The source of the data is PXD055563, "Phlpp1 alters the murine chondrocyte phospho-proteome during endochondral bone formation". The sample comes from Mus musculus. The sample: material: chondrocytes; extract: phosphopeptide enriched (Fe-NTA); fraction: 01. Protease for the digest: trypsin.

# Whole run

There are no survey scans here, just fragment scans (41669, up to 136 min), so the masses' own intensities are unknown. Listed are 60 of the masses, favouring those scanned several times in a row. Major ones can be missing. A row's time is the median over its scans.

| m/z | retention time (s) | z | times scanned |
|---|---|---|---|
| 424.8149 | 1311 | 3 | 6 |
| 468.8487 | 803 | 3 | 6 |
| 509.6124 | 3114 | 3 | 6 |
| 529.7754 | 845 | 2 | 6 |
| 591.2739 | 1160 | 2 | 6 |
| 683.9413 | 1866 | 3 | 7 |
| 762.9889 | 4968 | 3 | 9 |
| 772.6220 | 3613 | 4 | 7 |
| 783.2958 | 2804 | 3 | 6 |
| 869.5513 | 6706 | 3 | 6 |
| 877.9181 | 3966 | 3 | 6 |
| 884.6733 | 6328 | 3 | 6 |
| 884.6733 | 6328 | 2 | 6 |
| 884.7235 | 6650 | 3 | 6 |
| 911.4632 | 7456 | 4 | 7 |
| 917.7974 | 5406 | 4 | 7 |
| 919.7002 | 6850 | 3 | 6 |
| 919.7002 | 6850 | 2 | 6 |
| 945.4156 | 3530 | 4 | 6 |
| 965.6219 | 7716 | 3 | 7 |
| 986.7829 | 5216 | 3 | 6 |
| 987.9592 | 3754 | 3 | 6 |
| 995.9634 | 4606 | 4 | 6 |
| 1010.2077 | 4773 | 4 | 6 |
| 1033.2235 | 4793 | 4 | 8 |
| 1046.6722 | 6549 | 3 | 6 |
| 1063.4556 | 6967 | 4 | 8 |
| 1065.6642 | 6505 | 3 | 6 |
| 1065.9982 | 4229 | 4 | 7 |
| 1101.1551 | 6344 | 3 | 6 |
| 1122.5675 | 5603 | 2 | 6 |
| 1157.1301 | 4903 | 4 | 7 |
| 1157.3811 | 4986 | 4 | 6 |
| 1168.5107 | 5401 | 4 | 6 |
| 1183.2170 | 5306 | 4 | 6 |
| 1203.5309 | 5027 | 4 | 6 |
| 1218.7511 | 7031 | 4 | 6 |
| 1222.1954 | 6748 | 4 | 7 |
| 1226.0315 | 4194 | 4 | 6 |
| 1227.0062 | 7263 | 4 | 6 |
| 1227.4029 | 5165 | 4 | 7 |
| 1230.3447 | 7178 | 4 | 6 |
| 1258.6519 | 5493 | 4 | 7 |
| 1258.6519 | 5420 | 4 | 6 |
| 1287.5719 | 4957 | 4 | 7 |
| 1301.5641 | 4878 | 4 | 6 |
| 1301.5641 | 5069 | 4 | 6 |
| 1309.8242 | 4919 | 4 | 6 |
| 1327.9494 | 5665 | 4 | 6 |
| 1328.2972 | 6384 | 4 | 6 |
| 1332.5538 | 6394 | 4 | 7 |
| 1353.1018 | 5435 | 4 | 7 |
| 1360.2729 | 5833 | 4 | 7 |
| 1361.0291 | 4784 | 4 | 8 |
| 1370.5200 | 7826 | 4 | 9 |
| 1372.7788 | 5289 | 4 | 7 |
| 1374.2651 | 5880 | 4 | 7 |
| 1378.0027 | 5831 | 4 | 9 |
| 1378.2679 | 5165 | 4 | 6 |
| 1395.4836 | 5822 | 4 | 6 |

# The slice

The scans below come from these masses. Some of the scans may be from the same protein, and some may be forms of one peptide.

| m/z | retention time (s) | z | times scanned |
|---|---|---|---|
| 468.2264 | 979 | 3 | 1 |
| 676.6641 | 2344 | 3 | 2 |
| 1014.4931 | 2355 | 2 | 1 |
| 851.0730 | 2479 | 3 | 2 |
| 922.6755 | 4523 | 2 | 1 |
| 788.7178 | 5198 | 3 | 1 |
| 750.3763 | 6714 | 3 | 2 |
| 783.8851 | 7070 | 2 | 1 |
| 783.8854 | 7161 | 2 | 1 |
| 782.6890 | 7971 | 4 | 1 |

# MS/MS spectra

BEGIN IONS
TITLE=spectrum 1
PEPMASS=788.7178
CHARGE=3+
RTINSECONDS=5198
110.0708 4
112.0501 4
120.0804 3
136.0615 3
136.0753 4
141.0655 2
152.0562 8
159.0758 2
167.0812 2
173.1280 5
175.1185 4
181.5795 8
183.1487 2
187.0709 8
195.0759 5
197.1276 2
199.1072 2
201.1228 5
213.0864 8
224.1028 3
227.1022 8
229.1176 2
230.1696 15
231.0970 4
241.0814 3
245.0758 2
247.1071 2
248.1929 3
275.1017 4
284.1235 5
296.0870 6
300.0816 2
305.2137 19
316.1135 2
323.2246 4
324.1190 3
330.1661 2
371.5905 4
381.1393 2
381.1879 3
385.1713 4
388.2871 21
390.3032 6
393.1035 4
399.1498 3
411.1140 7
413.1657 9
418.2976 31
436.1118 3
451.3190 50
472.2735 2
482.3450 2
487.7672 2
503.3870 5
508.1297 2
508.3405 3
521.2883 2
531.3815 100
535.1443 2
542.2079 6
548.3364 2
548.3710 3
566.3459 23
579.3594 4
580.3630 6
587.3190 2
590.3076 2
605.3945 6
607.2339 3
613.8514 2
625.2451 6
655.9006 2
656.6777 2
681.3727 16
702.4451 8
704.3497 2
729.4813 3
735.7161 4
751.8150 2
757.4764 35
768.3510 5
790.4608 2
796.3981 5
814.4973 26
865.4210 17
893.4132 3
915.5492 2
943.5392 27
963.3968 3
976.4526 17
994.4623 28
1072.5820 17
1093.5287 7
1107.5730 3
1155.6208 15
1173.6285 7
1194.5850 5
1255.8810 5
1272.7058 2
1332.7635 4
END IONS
Possible sequences:
  [TMTpro]-LLPEGEETVES[Phospho]DDDK[TMTpro]: confident
Explained peaks: b2+ = 531.38; y1+ = 451.32; b4+ = 757.48; b1+ = 418.30; y6-H3PO4+ = 994.46; b6+ = 943.54; b5+ = 814.50; y2+ = 566.35; whole tag = 305.21; y5-H3PO4+ = 865.42; b7+ = 1072.58; y3+ = 681.37; b8-H2O+ = 1155.62; int(PEGE) = 413.17; int(EG) = 187.07; int(PE) = 227.10; int(ET-H2O) = 213.09; b8+ = 1173.63; y7-H3PO4+ = 1093.53; a1+ = 390.30; int(PEGEE) = 542.21; a2+ = 503.39; int(TV-CO) = 173.13; int(PEG) = 284.12; int(TV) = 201.12; y4+ = 796.40; y8-H3PO4+ = 1194.59; int(ET) = 231.10; a4+ = 729.48; y5+ = 963.40; y2-H2O+ = 548.34; int(VE) = 229.12; b9+ = 1272.71; int(EGE) = 316.11; int(EG-CO) = 159.08; int(PE-CO) = 199.11; int(ETV) = 330.17; a6+ = 915.55

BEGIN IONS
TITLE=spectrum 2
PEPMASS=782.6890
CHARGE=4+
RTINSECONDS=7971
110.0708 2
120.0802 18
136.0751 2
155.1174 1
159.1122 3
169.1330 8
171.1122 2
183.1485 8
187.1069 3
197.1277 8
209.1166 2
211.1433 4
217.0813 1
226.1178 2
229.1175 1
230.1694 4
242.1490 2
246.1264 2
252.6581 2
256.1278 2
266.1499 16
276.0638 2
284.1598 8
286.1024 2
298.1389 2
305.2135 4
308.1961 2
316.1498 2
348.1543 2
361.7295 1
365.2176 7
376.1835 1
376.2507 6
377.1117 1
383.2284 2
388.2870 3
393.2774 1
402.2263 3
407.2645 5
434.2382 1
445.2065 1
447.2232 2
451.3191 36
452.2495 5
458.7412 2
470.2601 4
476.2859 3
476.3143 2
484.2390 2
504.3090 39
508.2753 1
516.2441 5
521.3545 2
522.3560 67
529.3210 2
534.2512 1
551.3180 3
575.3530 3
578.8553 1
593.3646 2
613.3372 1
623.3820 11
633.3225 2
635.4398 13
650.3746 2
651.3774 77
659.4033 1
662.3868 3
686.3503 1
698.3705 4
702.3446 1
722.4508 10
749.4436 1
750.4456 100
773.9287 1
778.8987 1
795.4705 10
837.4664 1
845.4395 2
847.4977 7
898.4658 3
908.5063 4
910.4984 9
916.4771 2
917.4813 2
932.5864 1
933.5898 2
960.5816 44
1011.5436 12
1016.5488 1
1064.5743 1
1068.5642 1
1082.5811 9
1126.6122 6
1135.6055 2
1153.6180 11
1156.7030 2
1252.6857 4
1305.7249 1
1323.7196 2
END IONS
Possible sequences:
  [TMTpro]-AQFVPLPVSVSVEFAVAATDC[Carbamidomethyl]IAK[TMTpro]: confident
Explained peaks: b4+ = 750.45; b3+ = 651.38; y2+ = 522.36; b6+ = 960.58; b2+ = 504.31; y1+ = 451.32; F immonium = 120.08; int(PVS-H2O) = 266.15; y3+ = 635.44; y6+ = 1011.54; a3+ = 623.38; y8+ = 1153.62; y4+ = 795.47; a4+ = 722.45; y7+ = 1082.58; y5+ = 910.50; int(VP-CO) = 169.13; int(VP) = 197.13; int(PVS) = 284.16; int(PL-CO) = 183.15; b5+ = 847.50; b1+ = 376.25; int(VPLP) = 407.26; int(PL) = 211.14; whole tag = 305.21; y9+ = 1252.69; int(PVSVS) = 470.26; int(VS-CO) = 159.11; int(VS) = 187.11; int(VEFA) = 447.22; y8-H2O+ = 1135.61; y10+ = 1323.72; int(PVSV) = 383.23; int(SVE) = 316.15; int(EFA) = 348.15; int(DC[Carbamidomethyl]) = 276.06; int(AV) = 171.11; int(AVA) = 242.15; a2+ = 476.31; int(PLPVSV) = 593.36; int(SVE-H2O) = 298.14; int(PLP) = 308.20; b8+ = 1156.70; a6+ isotope = 933.59; int(TDC[Carbamidomethyl]) = 377.11; int(VEF) = 376.18; a6+ = 932.59; int(TD) = 217.08; int(VE) = 229.12; y7-H2O+ = 1064.57

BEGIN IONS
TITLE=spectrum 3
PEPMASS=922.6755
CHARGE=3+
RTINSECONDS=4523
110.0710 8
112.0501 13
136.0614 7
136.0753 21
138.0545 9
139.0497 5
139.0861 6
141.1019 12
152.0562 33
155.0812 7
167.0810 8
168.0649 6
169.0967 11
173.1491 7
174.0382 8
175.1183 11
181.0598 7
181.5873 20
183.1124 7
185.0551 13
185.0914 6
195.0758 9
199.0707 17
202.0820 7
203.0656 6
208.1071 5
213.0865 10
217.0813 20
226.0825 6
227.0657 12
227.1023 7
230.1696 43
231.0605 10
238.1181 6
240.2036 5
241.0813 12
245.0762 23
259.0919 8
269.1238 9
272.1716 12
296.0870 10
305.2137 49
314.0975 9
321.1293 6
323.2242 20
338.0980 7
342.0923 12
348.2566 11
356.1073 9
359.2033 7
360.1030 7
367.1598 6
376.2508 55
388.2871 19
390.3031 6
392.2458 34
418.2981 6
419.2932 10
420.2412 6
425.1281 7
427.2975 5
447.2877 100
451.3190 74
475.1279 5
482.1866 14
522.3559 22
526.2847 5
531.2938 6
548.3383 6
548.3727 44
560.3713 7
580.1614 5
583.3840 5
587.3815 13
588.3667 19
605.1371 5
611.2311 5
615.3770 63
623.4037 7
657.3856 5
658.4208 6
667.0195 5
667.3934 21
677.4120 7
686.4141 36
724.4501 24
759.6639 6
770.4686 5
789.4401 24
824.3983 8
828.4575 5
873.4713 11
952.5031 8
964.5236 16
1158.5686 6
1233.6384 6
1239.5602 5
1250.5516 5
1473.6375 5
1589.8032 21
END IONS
Possible sequences: none found

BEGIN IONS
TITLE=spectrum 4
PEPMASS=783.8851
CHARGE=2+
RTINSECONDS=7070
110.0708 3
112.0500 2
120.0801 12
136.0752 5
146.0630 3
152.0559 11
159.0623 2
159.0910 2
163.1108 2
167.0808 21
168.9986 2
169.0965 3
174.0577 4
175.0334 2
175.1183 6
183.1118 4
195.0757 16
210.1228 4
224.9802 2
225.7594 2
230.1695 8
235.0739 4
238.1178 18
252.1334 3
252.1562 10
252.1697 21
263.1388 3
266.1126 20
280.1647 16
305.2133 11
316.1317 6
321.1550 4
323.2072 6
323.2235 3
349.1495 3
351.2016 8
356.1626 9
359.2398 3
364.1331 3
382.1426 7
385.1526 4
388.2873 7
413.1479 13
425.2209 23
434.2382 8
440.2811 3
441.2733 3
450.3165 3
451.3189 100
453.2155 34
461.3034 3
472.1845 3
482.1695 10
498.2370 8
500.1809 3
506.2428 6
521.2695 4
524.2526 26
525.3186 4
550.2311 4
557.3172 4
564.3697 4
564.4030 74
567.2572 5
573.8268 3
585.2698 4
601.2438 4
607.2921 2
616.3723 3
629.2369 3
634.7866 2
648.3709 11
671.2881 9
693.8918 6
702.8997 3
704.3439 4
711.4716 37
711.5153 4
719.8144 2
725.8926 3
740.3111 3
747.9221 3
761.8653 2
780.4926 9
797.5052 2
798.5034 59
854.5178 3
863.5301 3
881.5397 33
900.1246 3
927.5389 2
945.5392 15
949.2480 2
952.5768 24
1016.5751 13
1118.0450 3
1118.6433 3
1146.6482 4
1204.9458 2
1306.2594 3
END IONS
Possible sequences:
  [Acetyl]-MLS[Phospho]PAM[Oxidation]SFLK[TMTpro]: confident
Explained peaks: y1+ = 451.32; y2+ = 564.40; y4+ = 798.50; y3+ = 711.47; b4-H3PO4+ = 453.22; y5-CH4SO+ = 881.54; b5-H3PO4+ = 524.25; y6-CH4SO+ = 952.58; y5+ = 945.54; y6+ = 1016.58; F immonium = 120.08; y9-H3PO4++ = 648.37; whole tag = 305.21; y4-H2O+ = 780.49; b3-H3PO4+ = 356.16; b6-H3PO4+ = 671.29; int(M[Oxidation]SF) = 382.14; int(PAM[Oxidation]) = 316.13; int(M[Oxidation]S) = 235.07; int(PAM[Oxidation]SF) = 550.23; b1+ = 174.06; y7++ = 557.32; y7-CH4SO++ = 525.32; a1+ = 146.06; int(M[Oxidation]SF-H2O) = 364.13; int(PA) = 169.10

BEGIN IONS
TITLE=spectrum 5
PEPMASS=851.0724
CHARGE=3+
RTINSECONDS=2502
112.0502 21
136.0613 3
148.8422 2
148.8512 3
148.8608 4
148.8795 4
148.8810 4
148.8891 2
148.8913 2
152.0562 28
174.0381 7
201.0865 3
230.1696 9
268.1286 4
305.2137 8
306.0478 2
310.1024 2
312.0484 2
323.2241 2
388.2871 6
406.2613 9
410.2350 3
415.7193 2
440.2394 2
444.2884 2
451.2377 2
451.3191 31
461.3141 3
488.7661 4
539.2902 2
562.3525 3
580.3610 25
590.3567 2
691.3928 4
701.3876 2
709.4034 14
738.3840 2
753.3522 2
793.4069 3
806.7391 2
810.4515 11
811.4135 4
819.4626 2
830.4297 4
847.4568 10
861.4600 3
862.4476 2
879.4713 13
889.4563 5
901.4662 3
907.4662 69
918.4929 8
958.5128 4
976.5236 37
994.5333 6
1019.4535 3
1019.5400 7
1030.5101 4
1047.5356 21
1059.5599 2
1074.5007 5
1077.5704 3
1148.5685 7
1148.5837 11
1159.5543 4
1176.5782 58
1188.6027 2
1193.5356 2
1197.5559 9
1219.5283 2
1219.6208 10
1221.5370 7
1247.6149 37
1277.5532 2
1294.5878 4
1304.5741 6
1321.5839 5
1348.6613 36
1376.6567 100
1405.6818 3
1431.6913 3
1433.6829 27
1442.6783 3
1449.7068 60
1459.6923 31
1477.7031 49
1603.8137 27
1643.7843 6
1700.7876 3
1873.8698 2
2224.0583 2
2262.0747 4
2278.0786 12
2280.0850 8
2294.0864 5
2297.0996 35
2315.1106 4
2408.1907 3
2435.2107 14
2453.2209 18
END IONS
Possible sequences:
  [TMTpro]-REQEAEEAETPS[Phospho]TEEK[TMTpro]: confident
Explained peaks: b9+ = 1376.66; a10+ = 1449.71; b7+ = 1176.58; b10+ = 1477.70; y6-H3PO4+ = 976.52; b8+ = 1247.61; a9+ = 1348.66; y1+ = 451.32; b10-H2O+ = 1459.69; y2+ = 580.36; b6+ = 1047.54; y3+ = 709.40; y5-H3PO4+ = 879.47; a7+ = 1148.58; y4+ = 810.45; a8+ = 1219.62; b4+ = 847.46; whole tag = 305.21; b5+ = 918.49; a6+ = 1019.54; b12-H3PO4+ = 1643.78; y6+ = 1074.50; b7-NH3+ = 1159.55; y6-H3PO4++ = 488.77; b4-NH3+ = 830.43; y3-H2O+ = 691.39; b6-NH3+ = 1030.51; y2-H2O+ = 562.35; y7-H3PO4+ = 1077.57; b5-NH3+ = 901.47; int(EA) = 201.09; b1+ = 461.31; b2+ = 590.36; b14-H3PO4+ = 1873.87; a4+ = 819.46; b3-NH3+ = 701.39; y5-H3PO4++ = 440.24; b4-NH3++ = 415.72; b5-NH3++ = 451.24; y7-H3PO4++ = 539.29

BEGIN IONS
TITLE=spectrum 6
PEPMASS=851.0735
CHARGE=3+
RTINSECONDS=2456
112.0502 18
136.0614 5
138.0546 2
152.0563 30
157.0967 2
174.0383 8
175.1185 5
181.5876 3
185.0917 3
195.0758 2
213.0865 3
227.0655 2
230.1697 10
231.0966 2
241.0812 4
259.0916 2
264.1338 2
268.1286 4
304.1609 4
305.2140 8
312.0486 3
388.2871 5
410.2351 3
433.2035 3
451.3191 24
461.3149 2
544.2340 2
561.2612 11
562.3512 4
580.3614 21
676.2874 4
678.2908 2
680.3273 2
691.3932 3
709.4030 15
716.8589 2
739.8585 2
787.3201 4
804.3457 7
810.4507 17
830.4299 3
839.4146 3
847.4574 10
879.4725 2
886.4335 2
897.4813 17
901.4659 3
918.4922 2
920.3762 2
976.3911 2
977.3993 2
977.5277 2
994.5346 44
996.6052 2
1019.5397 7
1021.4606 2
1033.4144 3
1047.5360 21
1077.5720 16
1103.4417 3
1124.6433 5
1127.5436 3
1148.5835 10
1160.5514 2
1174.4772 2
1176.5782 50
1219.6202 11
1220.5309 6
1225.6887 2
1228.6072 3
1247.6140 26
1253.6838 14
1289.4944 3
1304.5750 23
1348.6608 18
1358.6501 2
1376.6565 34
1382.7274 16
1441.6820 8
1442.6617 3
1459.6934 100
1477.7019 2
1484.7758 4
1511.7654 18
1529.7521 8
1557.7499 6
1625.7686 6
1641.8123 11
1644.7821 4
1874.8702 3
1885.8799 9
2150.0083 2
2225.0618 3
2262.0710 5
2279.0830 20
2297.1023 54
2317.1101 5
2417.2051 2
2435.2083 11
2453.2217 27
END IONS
Same precursor as scan 5. A modification may sit on another residue here, which would move the fragments between the two sites. The peaks in common include scan 5's b6+, b7+, b8+, b9+, y1+, y2+, y3+ and y4+.
Possible sequences:
  [TMTpro]-REQEAEEAET[Phospho]PSTEEK[TMTpro]: confident
Explained peaks: b10-H3PO4+ = 1459.69; b7+ = 1176.58; y6+ = 994.53; b9+ = 1376.66; b8+ = 1247.61; y1+ = 451.32; b6+ = 1047.54; y2+ = 580.36; a9+ = 1348.66; y4+ = 810.45; y5+ = 897.48; y7-H3PO4+ = 1077.57; y3+ = 709.40; a8+ = 1219.62; b4+ = 847.46; a7+ = 1148.58; whole tag = 305.21; a6+ = 1019.54; y2-H2O+ = 562.35; int(EE-H2O) = 241.08; y3-H2O+ = 691.39; b4-NH3+ = 830.43; b5-NH3+ = 901.47; int(PS) = 185.09; int(TE-H2O) = 213.09; b9-H2O+ = 1358.65; b5+ = 918.49; int(EE) = 259.09; int(TE) = 231.10; y5-H2O+ = 879.47; b1+ = 461.31; int(PS-CO) = 157.10

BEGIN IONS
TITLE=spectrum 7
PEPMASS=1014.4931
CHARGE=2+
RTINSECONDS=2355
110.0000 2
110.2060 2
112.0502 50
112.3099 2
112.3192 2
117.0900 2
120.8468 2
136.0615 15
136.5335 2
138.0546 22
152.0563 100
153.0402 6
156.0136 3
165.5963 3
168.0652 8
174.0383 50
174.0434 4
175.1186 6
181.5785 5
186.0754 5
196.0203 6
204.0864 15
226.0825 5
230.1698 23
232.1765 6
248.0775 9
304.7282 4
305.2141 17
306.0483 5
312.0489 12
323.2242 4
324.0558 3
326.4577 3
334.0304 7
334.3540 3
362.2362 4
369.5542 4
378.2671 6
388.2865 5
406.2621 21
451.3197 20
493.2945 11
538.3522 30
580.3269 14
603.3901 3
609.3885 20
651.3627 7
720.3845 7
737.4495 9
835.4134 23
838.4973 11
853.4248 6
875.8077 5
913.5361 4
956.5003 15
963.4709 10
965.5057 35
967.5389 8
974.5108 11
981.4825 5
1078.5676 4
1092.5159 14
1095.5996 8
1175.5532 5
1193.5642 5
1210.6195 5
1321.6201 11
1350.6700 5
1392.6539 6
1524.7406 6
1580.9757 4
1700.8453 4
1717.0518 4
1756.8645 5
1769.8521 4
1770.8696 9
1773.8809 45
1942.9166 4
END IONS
Possible sequences:
  [TMTpro]-TSSAS[Phospho]DQETQASK[TMTpro]: confident
Explained peaks: precursor-H3PO4++ = 965.51; y2+ = 538.35; b6-H3PO4+ = 835.41; b1+ = 406.26; y3+ = 609.39; y1+ = 451.32; whole tag = 305.21; b8-H3PO4+ = 1092.52; b3+ = 580.33; y5+ = 838.50; b2+ = 493.29; b10-H3PO4+ = 1321.62; b7-H3PO4+ = 963.47; y4+ = 737.45; y6+ = 967.54; y7+ = 1095.60; b4+ = 651.36; b5-H3PO4+ = 720.38; a1+ = 378.27; y12-H3PO4+ = 1524.74; b11-H3PO4+ = 1392.65; b9-H3PO4+ = 1193.56; y8+ = 1210.62; y7-NH3+ = 1078.57

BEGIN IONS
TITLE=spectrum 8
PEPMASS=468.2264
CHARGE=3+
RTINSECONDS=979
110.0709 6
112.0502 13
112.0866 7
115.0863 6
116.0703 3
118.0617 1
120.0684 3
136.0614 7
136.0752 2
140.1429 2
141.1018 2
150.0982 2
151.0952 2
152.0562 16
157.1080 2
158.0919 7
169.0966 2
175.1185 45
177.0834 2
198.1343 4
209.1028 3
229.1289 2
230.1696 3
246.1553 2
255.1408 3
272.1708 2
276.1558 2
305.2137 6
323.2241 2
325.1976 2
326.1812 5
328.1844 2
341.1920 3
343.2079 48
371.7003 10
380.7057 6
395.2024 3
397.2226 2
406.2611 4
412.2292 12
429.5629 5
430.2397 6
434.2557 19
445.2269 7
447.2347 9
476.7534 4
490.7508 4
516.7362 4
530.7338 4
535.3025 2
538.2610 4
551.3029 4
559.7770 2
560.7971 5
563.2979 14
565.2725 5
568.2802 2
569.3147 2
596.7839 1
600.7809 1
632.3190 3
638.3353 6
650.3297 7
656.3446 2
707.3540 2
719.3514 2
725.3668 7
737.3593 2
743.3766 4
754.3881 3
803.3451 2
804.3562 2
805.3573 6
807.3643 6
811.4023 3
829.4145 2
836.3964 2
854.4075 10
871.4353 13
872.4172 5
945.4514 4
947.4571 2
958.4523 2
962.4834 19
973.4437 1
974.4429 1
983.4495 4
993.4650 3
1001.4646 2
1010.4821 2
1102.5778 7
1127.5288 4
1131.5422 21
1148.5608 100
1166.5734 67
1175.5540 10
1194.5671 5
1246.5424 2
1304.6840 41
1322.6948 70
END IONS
Possible sequences:
  [TMTpro]-EESSRS[Phospho]PAR: leaning
  [TMTpro]-EESS[Phospho]RSPAR: doubtful
Explained peaks (top candidate): y3+ = 343.21; y1+ = 175.12; b1+ = 434.26; b6-H3PO4+ = 962.48; b2+ = 563.30; y8-H3PO4+ = 871.44; y4-H3PO4+ = 412.23; y7-H3PO4++ = 371.70; b5++ = 447.23; y1-NH3+ = 158.09; R-NH3 immonium = 112.09; b3+ = 650.33; whole tag = 305.21; y3-NH3+ = 326.18; b6++ = 530.73; a1+ = 406.26; b3-H2O+ = 632.32; b4+ = 737.36; a2+ = 535.30; y2+ = 246.16; y6-H3PO4++ = 328.18; y3-H2O+ = 325.20; y2-NH3+ = 229.13; y1-H2O+ = 157.11; b4-H2O+ = 719.35

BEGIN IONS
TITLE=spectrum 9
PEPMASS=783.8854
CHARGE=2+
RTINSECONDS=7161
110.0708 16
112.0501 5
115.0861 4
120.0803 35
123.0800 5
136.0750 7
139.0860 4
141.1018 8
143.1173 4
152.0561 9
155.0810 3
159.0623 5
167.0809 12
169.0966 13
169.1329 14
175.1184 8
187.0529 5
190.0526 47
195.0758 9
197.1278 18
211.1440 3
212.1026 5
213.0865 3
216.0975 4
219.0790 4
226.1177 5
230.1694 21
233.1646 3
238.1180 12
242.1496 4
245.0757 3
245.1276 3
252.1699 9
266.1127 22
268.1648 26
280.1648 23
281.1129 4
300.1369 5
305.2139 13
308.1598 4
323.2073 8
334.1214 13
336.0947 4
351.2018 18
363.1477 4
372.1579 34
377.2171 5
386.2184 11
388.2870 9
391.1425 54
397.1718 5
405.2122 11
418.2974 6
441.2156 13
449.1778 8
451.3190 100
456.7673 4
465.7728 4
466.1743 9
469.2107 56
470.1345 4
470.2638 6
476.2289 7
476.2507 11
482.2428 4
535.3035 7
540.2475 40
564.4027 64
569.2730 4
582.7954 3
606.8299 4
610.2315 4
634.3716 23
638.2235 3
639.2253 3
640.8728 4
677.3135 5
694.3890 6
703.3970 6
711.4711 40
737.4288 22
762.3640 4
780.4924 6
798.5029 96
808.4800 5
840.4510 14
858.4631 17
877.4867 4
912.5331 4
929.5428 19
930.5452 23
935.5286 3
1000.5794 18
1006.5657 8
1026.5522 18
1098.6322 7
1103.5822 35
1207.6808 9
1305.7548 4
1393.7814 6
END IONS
The same precursor as scan 4, but 2 min later. A modification may sit on another residue here, which would move the fragments between the two sites. Shared peaks include that scan's y1+, y2+, y3+ and y4+.
Possible sequences:
  [Acetyl]-M[Oxidation]LS[Phospho]PAMSFLK[TMTpro]: confident
Explained peaks: y1+ = 451.32; y4+ = 798.50; y2+ = 564.40; b4-H3PO4+ = 469.21; b1+ = 190.05; y3+ = 711.47; b5-H3PO4+ = 540.25; F immonium = 120.08; b3-H3PO4+ = 372.16; y5+ = 929.54; y6+ = 1000.58; int(PA) = 169.10; whole tag = 305.21; int(PA-CO) = 141.10; int(LS[Phospho]PA) = 449.18; y4-H2O+ = 780.49; int(PAM) = 300.14; a5+ = 610.23; int(MS) = 219.08; int(S[Phospho]PA) = 336.09; b3+ = 470.13; b5+ = 638.22

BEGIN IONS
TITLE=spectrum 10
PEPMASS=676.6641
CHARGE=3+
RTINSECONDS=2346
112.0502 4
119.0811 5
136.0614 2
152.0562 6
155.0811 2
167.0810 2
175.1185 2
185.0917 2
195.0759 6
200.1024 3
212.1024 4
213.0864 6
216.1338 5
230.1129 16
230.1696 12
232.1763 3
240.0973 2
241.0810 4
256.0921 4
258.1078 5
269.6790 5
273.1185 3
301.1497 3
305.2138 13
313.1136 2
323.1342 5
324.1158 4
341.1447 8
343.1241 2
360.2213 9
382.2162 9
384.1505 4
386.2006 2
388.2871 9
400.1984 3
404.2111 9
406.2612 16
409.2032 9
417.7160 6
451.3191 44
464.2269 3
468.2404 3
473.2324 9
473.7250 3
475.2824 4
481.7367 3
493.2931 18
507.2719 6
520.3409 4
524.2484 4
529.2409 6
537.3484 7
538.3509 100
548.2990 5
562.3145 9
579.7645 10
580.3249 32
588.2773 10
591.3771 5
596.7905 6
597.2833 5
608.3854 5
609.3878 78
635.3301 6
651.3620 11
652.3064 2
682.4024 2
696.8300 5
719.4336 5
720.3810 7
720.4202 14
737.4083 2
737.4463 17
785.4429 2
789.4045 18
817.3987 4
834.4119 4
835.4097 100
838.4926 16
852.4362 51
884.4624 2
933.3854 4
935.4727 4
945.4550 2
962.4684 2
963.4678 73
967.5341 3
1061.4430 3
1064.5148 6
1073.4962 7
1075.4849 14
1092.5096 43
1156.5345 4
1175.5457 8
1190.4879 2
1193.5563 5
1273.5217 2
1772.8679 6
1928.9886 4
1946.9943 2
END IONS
The same neutral mass as scan 7, at another charge and at about the same time. Recurring here: scan 7's b3+, b4+, y1+, y2+, y3+, y4+, y5+ and y6+.
Possible sequences:
  [TMTpro]-TSSAS[Phospho]DQETQASK[TMTpro]: confident
Explained peaks: y2+ = 538.35; b6-H3PO4+ = 835.41; y3+ = 609.39; b7-H3PO4+ = 963.47; y1+ = 451.32; b8-H3PO4+ = 1092.51; b3+ = 580.32; b2+ = 493.29; y4+ = 737.45; int(TQ) = 230.11; y5+ = 838.49; b1+ = 406.26; y4-NH3+ = 720.42; whole tag = 305.21; b4+ = 651.36; y4-H2O++ = 360.22; b3-H2O+ = 562.31; b5-H3PO4+ = 720.38; int(QE) = 258.11; y7++ = 548.30; y3-H2O+ = 591.38; y4-H2O+ = 719.43; b9-H3PO4+ = 1193.56; y2++ = 269.68; int(TQ-H2O) = 212.10; b6+ = 933.39; b2-H2O+ = 475.28; y2-H2O+ = 520.34; int(TQA) = 301.15; b7+ = 1061.44; y6+ = 967.53; int(QA) = 200.10; b8+ = 1190.49; b9-H2O+ = 1273.52; int(QE-H2O) = 240.10

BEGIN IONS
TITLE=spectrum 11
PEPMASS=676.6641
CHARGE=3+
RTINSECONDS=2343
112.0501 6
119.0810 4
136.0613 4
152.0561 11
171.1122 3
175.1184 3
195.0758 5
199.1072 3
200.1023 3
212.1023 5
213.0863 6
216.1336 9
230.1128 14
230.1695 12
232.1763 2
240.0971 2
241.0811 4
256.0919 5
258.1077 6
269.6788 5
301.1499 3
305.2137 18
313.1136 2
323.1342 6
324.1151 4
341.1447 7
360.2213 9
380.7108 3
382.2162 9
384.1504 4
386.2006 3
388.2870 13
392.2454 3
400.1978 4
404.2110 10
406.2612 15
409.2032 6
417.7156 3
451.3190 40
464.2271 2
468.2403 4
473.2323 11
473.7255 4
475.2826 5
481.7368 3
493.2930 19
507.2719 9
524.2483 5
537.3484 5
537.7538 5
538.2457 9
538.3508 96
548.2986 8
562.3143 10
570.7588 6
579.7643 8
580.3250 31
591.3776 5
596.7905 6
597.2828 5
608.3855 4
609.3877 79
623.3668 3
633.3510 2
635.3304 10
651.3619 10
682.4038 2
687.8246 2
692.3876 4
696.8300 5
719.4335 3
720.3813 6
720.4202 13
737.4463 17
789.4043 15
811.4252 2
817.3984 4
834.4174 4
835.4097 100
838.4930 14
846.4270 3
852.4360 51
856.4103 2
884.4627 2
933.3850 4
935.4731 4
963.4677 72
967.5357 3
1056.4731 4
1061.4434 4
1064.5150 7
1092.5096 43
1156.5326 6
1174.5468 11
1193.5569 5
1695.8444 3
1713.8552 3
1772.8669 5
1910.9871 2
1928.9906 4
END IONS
Same precursor as scan 10 and at about the same time. Recurring here: that scan's y1+, y2+, y2++, y3+, y4+, y5+, y6+ and y7++.
Possible sequences:
  [TMTpro]-TSSAS[Phospho]DQETQASK[TMTpro]: confident
Explained peaks: b6-H3PO4+ = 835.41; y2+ = 538.35; y3+ = 609.39; b7-H3PO4+ = 963.47; b8-H3PO4+ = 1092.51; y1+ = 451.32; b3+ = 580.33; b2+ = 493.29; whole tag = 305.21; y4+ = 737.45; b1+ = 406.26; y5+ = 838.49; int(TQ) = 230.11; y4-NH3+ = 720.42; b4+ = 651.36; b3-H2O+ = 562.31; y4-H2O++ = 360.22; y7++ = 548.30; b5-H3PO4+ = 720.38; int(QE) = 258.11; y2++ = 269.68; b9-H3PO4+ = 1193.56; int(TQ-H2O) = 212.10; y3-H2O+ = 591.38; b2-H2O+ = 475.28; b6+ = 933.39; b7+ = 1061.44; int(TQA) = 301.15; y4-H2O+ = 719.43; y6+ = 967.54; a4+ = 623.37; int(QA) = 200.10; int(QE-H2O) = 240.10; b4-H2O+ = 633.35

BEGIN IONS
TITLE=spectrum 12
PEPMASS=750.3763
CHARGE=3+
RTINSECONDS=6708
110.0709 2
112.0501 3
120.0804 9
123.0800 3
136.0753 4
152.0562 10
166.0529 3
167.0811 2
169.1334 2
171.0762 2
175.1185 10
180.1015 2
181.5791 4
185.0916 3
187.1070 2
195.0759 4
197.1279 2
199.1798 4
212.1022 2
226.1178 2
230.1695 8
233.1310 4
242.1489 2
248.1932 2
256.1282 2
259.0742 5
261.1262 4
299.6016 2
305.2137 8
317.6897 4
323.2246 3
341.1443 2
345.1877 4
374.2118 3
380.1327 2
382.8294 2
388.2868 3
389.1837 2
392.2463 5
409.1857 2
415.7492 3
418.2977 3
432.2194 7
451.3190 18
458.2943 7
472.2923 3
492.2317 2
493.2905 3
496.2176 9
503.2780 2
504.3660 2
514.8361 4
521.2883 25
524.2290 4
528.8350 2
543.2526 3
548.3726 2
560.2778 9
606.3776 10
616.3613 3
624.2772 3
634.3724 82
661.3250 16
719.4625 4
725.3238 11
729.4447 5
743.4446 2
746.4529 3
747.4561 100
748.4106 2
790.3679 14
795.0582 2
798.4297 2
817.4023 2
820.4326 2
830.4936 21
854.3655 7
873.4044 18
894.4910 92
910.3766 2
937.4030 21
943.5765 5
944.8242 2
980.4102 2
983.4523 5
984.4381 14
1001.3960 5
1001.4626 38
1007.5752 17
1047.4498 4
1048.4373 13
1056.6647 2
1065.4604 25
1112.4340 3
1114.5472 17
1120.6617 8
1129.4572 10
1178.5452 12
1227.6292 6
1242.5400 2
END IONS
Possible sequences:
  [TMTpro]-SELLM[Oxidation]IIQM[Dioxidation]ETQSSMR: tentative
  [TMTpro]-SELLM[Oxidation]IIQMETQSSM[Dioxidation]R: doubtful
Explained peaks (top candidate): b4+ = 747.46; b5+ = 894.49; b3+ = 634.37; b2+ = 521.29; b5-CH4SO+ = 830.49; b6+ = 1007.58; y9+ = 1129.46; a3+ = 606.38; y1+ = 175.12; whole tag = 305.21; b7+ = 1120.66; b6-CH4SO+ = 943.58; b4-H2O+ = 729.44; y8+ = 1001.40; b1+ = 392.25; int(LM[Oxidation]-CO) = 233.13; int(LM[Oxidation]) = 261.13; a4+ = 719.46; b3-H2O+ = 616.36; y9-NH3+ = 1112.43; int(LLM[Oxidation]) = 374.21; a2+ = 493.29; y10+ = 1242.54; b7-CH4SO+ = 1056.66; int(IQ) = 242.15; b2-H2O+ = 503.28

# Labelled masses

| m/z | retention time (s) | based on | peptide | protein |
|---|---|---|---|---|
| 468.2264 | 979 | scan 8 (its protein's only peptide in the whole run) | [TMTpro]-EESSRS[Phospho]PAR (site uncertain) | Bahcc1 (rests on one peptide) |
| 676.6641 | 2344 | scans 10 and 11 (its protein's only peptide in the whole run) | [TMTpro]-TSSAS[Phospho]DQETQASK[TMTpro] | Cdc42bpb (rests on one peptide) |
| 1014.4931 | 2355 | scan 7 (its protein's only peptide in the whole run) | [TMTpro]-TSSAS[Phospho]DQETQASK[TMTpro] | Cdc42bpb (rests on one peptide) |
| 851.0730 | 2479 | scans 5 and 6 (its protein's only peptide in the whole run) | [TMTpro]-REQEAEEAET[Phospho]PSTEEK[TMTpro] | Dcps (rests on one peptide) |
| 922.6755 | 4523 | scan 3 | no label | - |
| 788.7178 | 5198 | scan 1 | [TMTpro]-LLPEGEETVES[Phospho]DDDK[TMTpro] | UPF0690 protein C1orf52 homolog (Q9CWU4) |
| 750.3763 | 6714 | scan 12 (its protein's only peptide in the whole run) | [TMTpro]-SELLM[Oxidation]IIQM[Dioxidation]ETQSSMR (site uncertain) | Ipo5 (rests on one peptide) |
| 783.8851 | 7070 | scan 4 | [Acetyl]-MLS[Phospho]PAM[Oxidation]SFLK[TMTpro] | Clns1a |
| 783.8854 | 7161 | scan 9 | [Acetyl]-M[Oxidation]LS[Phospho]PAMSFLK[TMTpro] | Clns1a |
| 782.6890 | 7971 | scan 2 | [TMTpro]-AQFVPLPVSVSVEFAVAATDC[Carbamidomethyl]IAK[TMTpro] | AHSG of Bos taurus, a contaminant |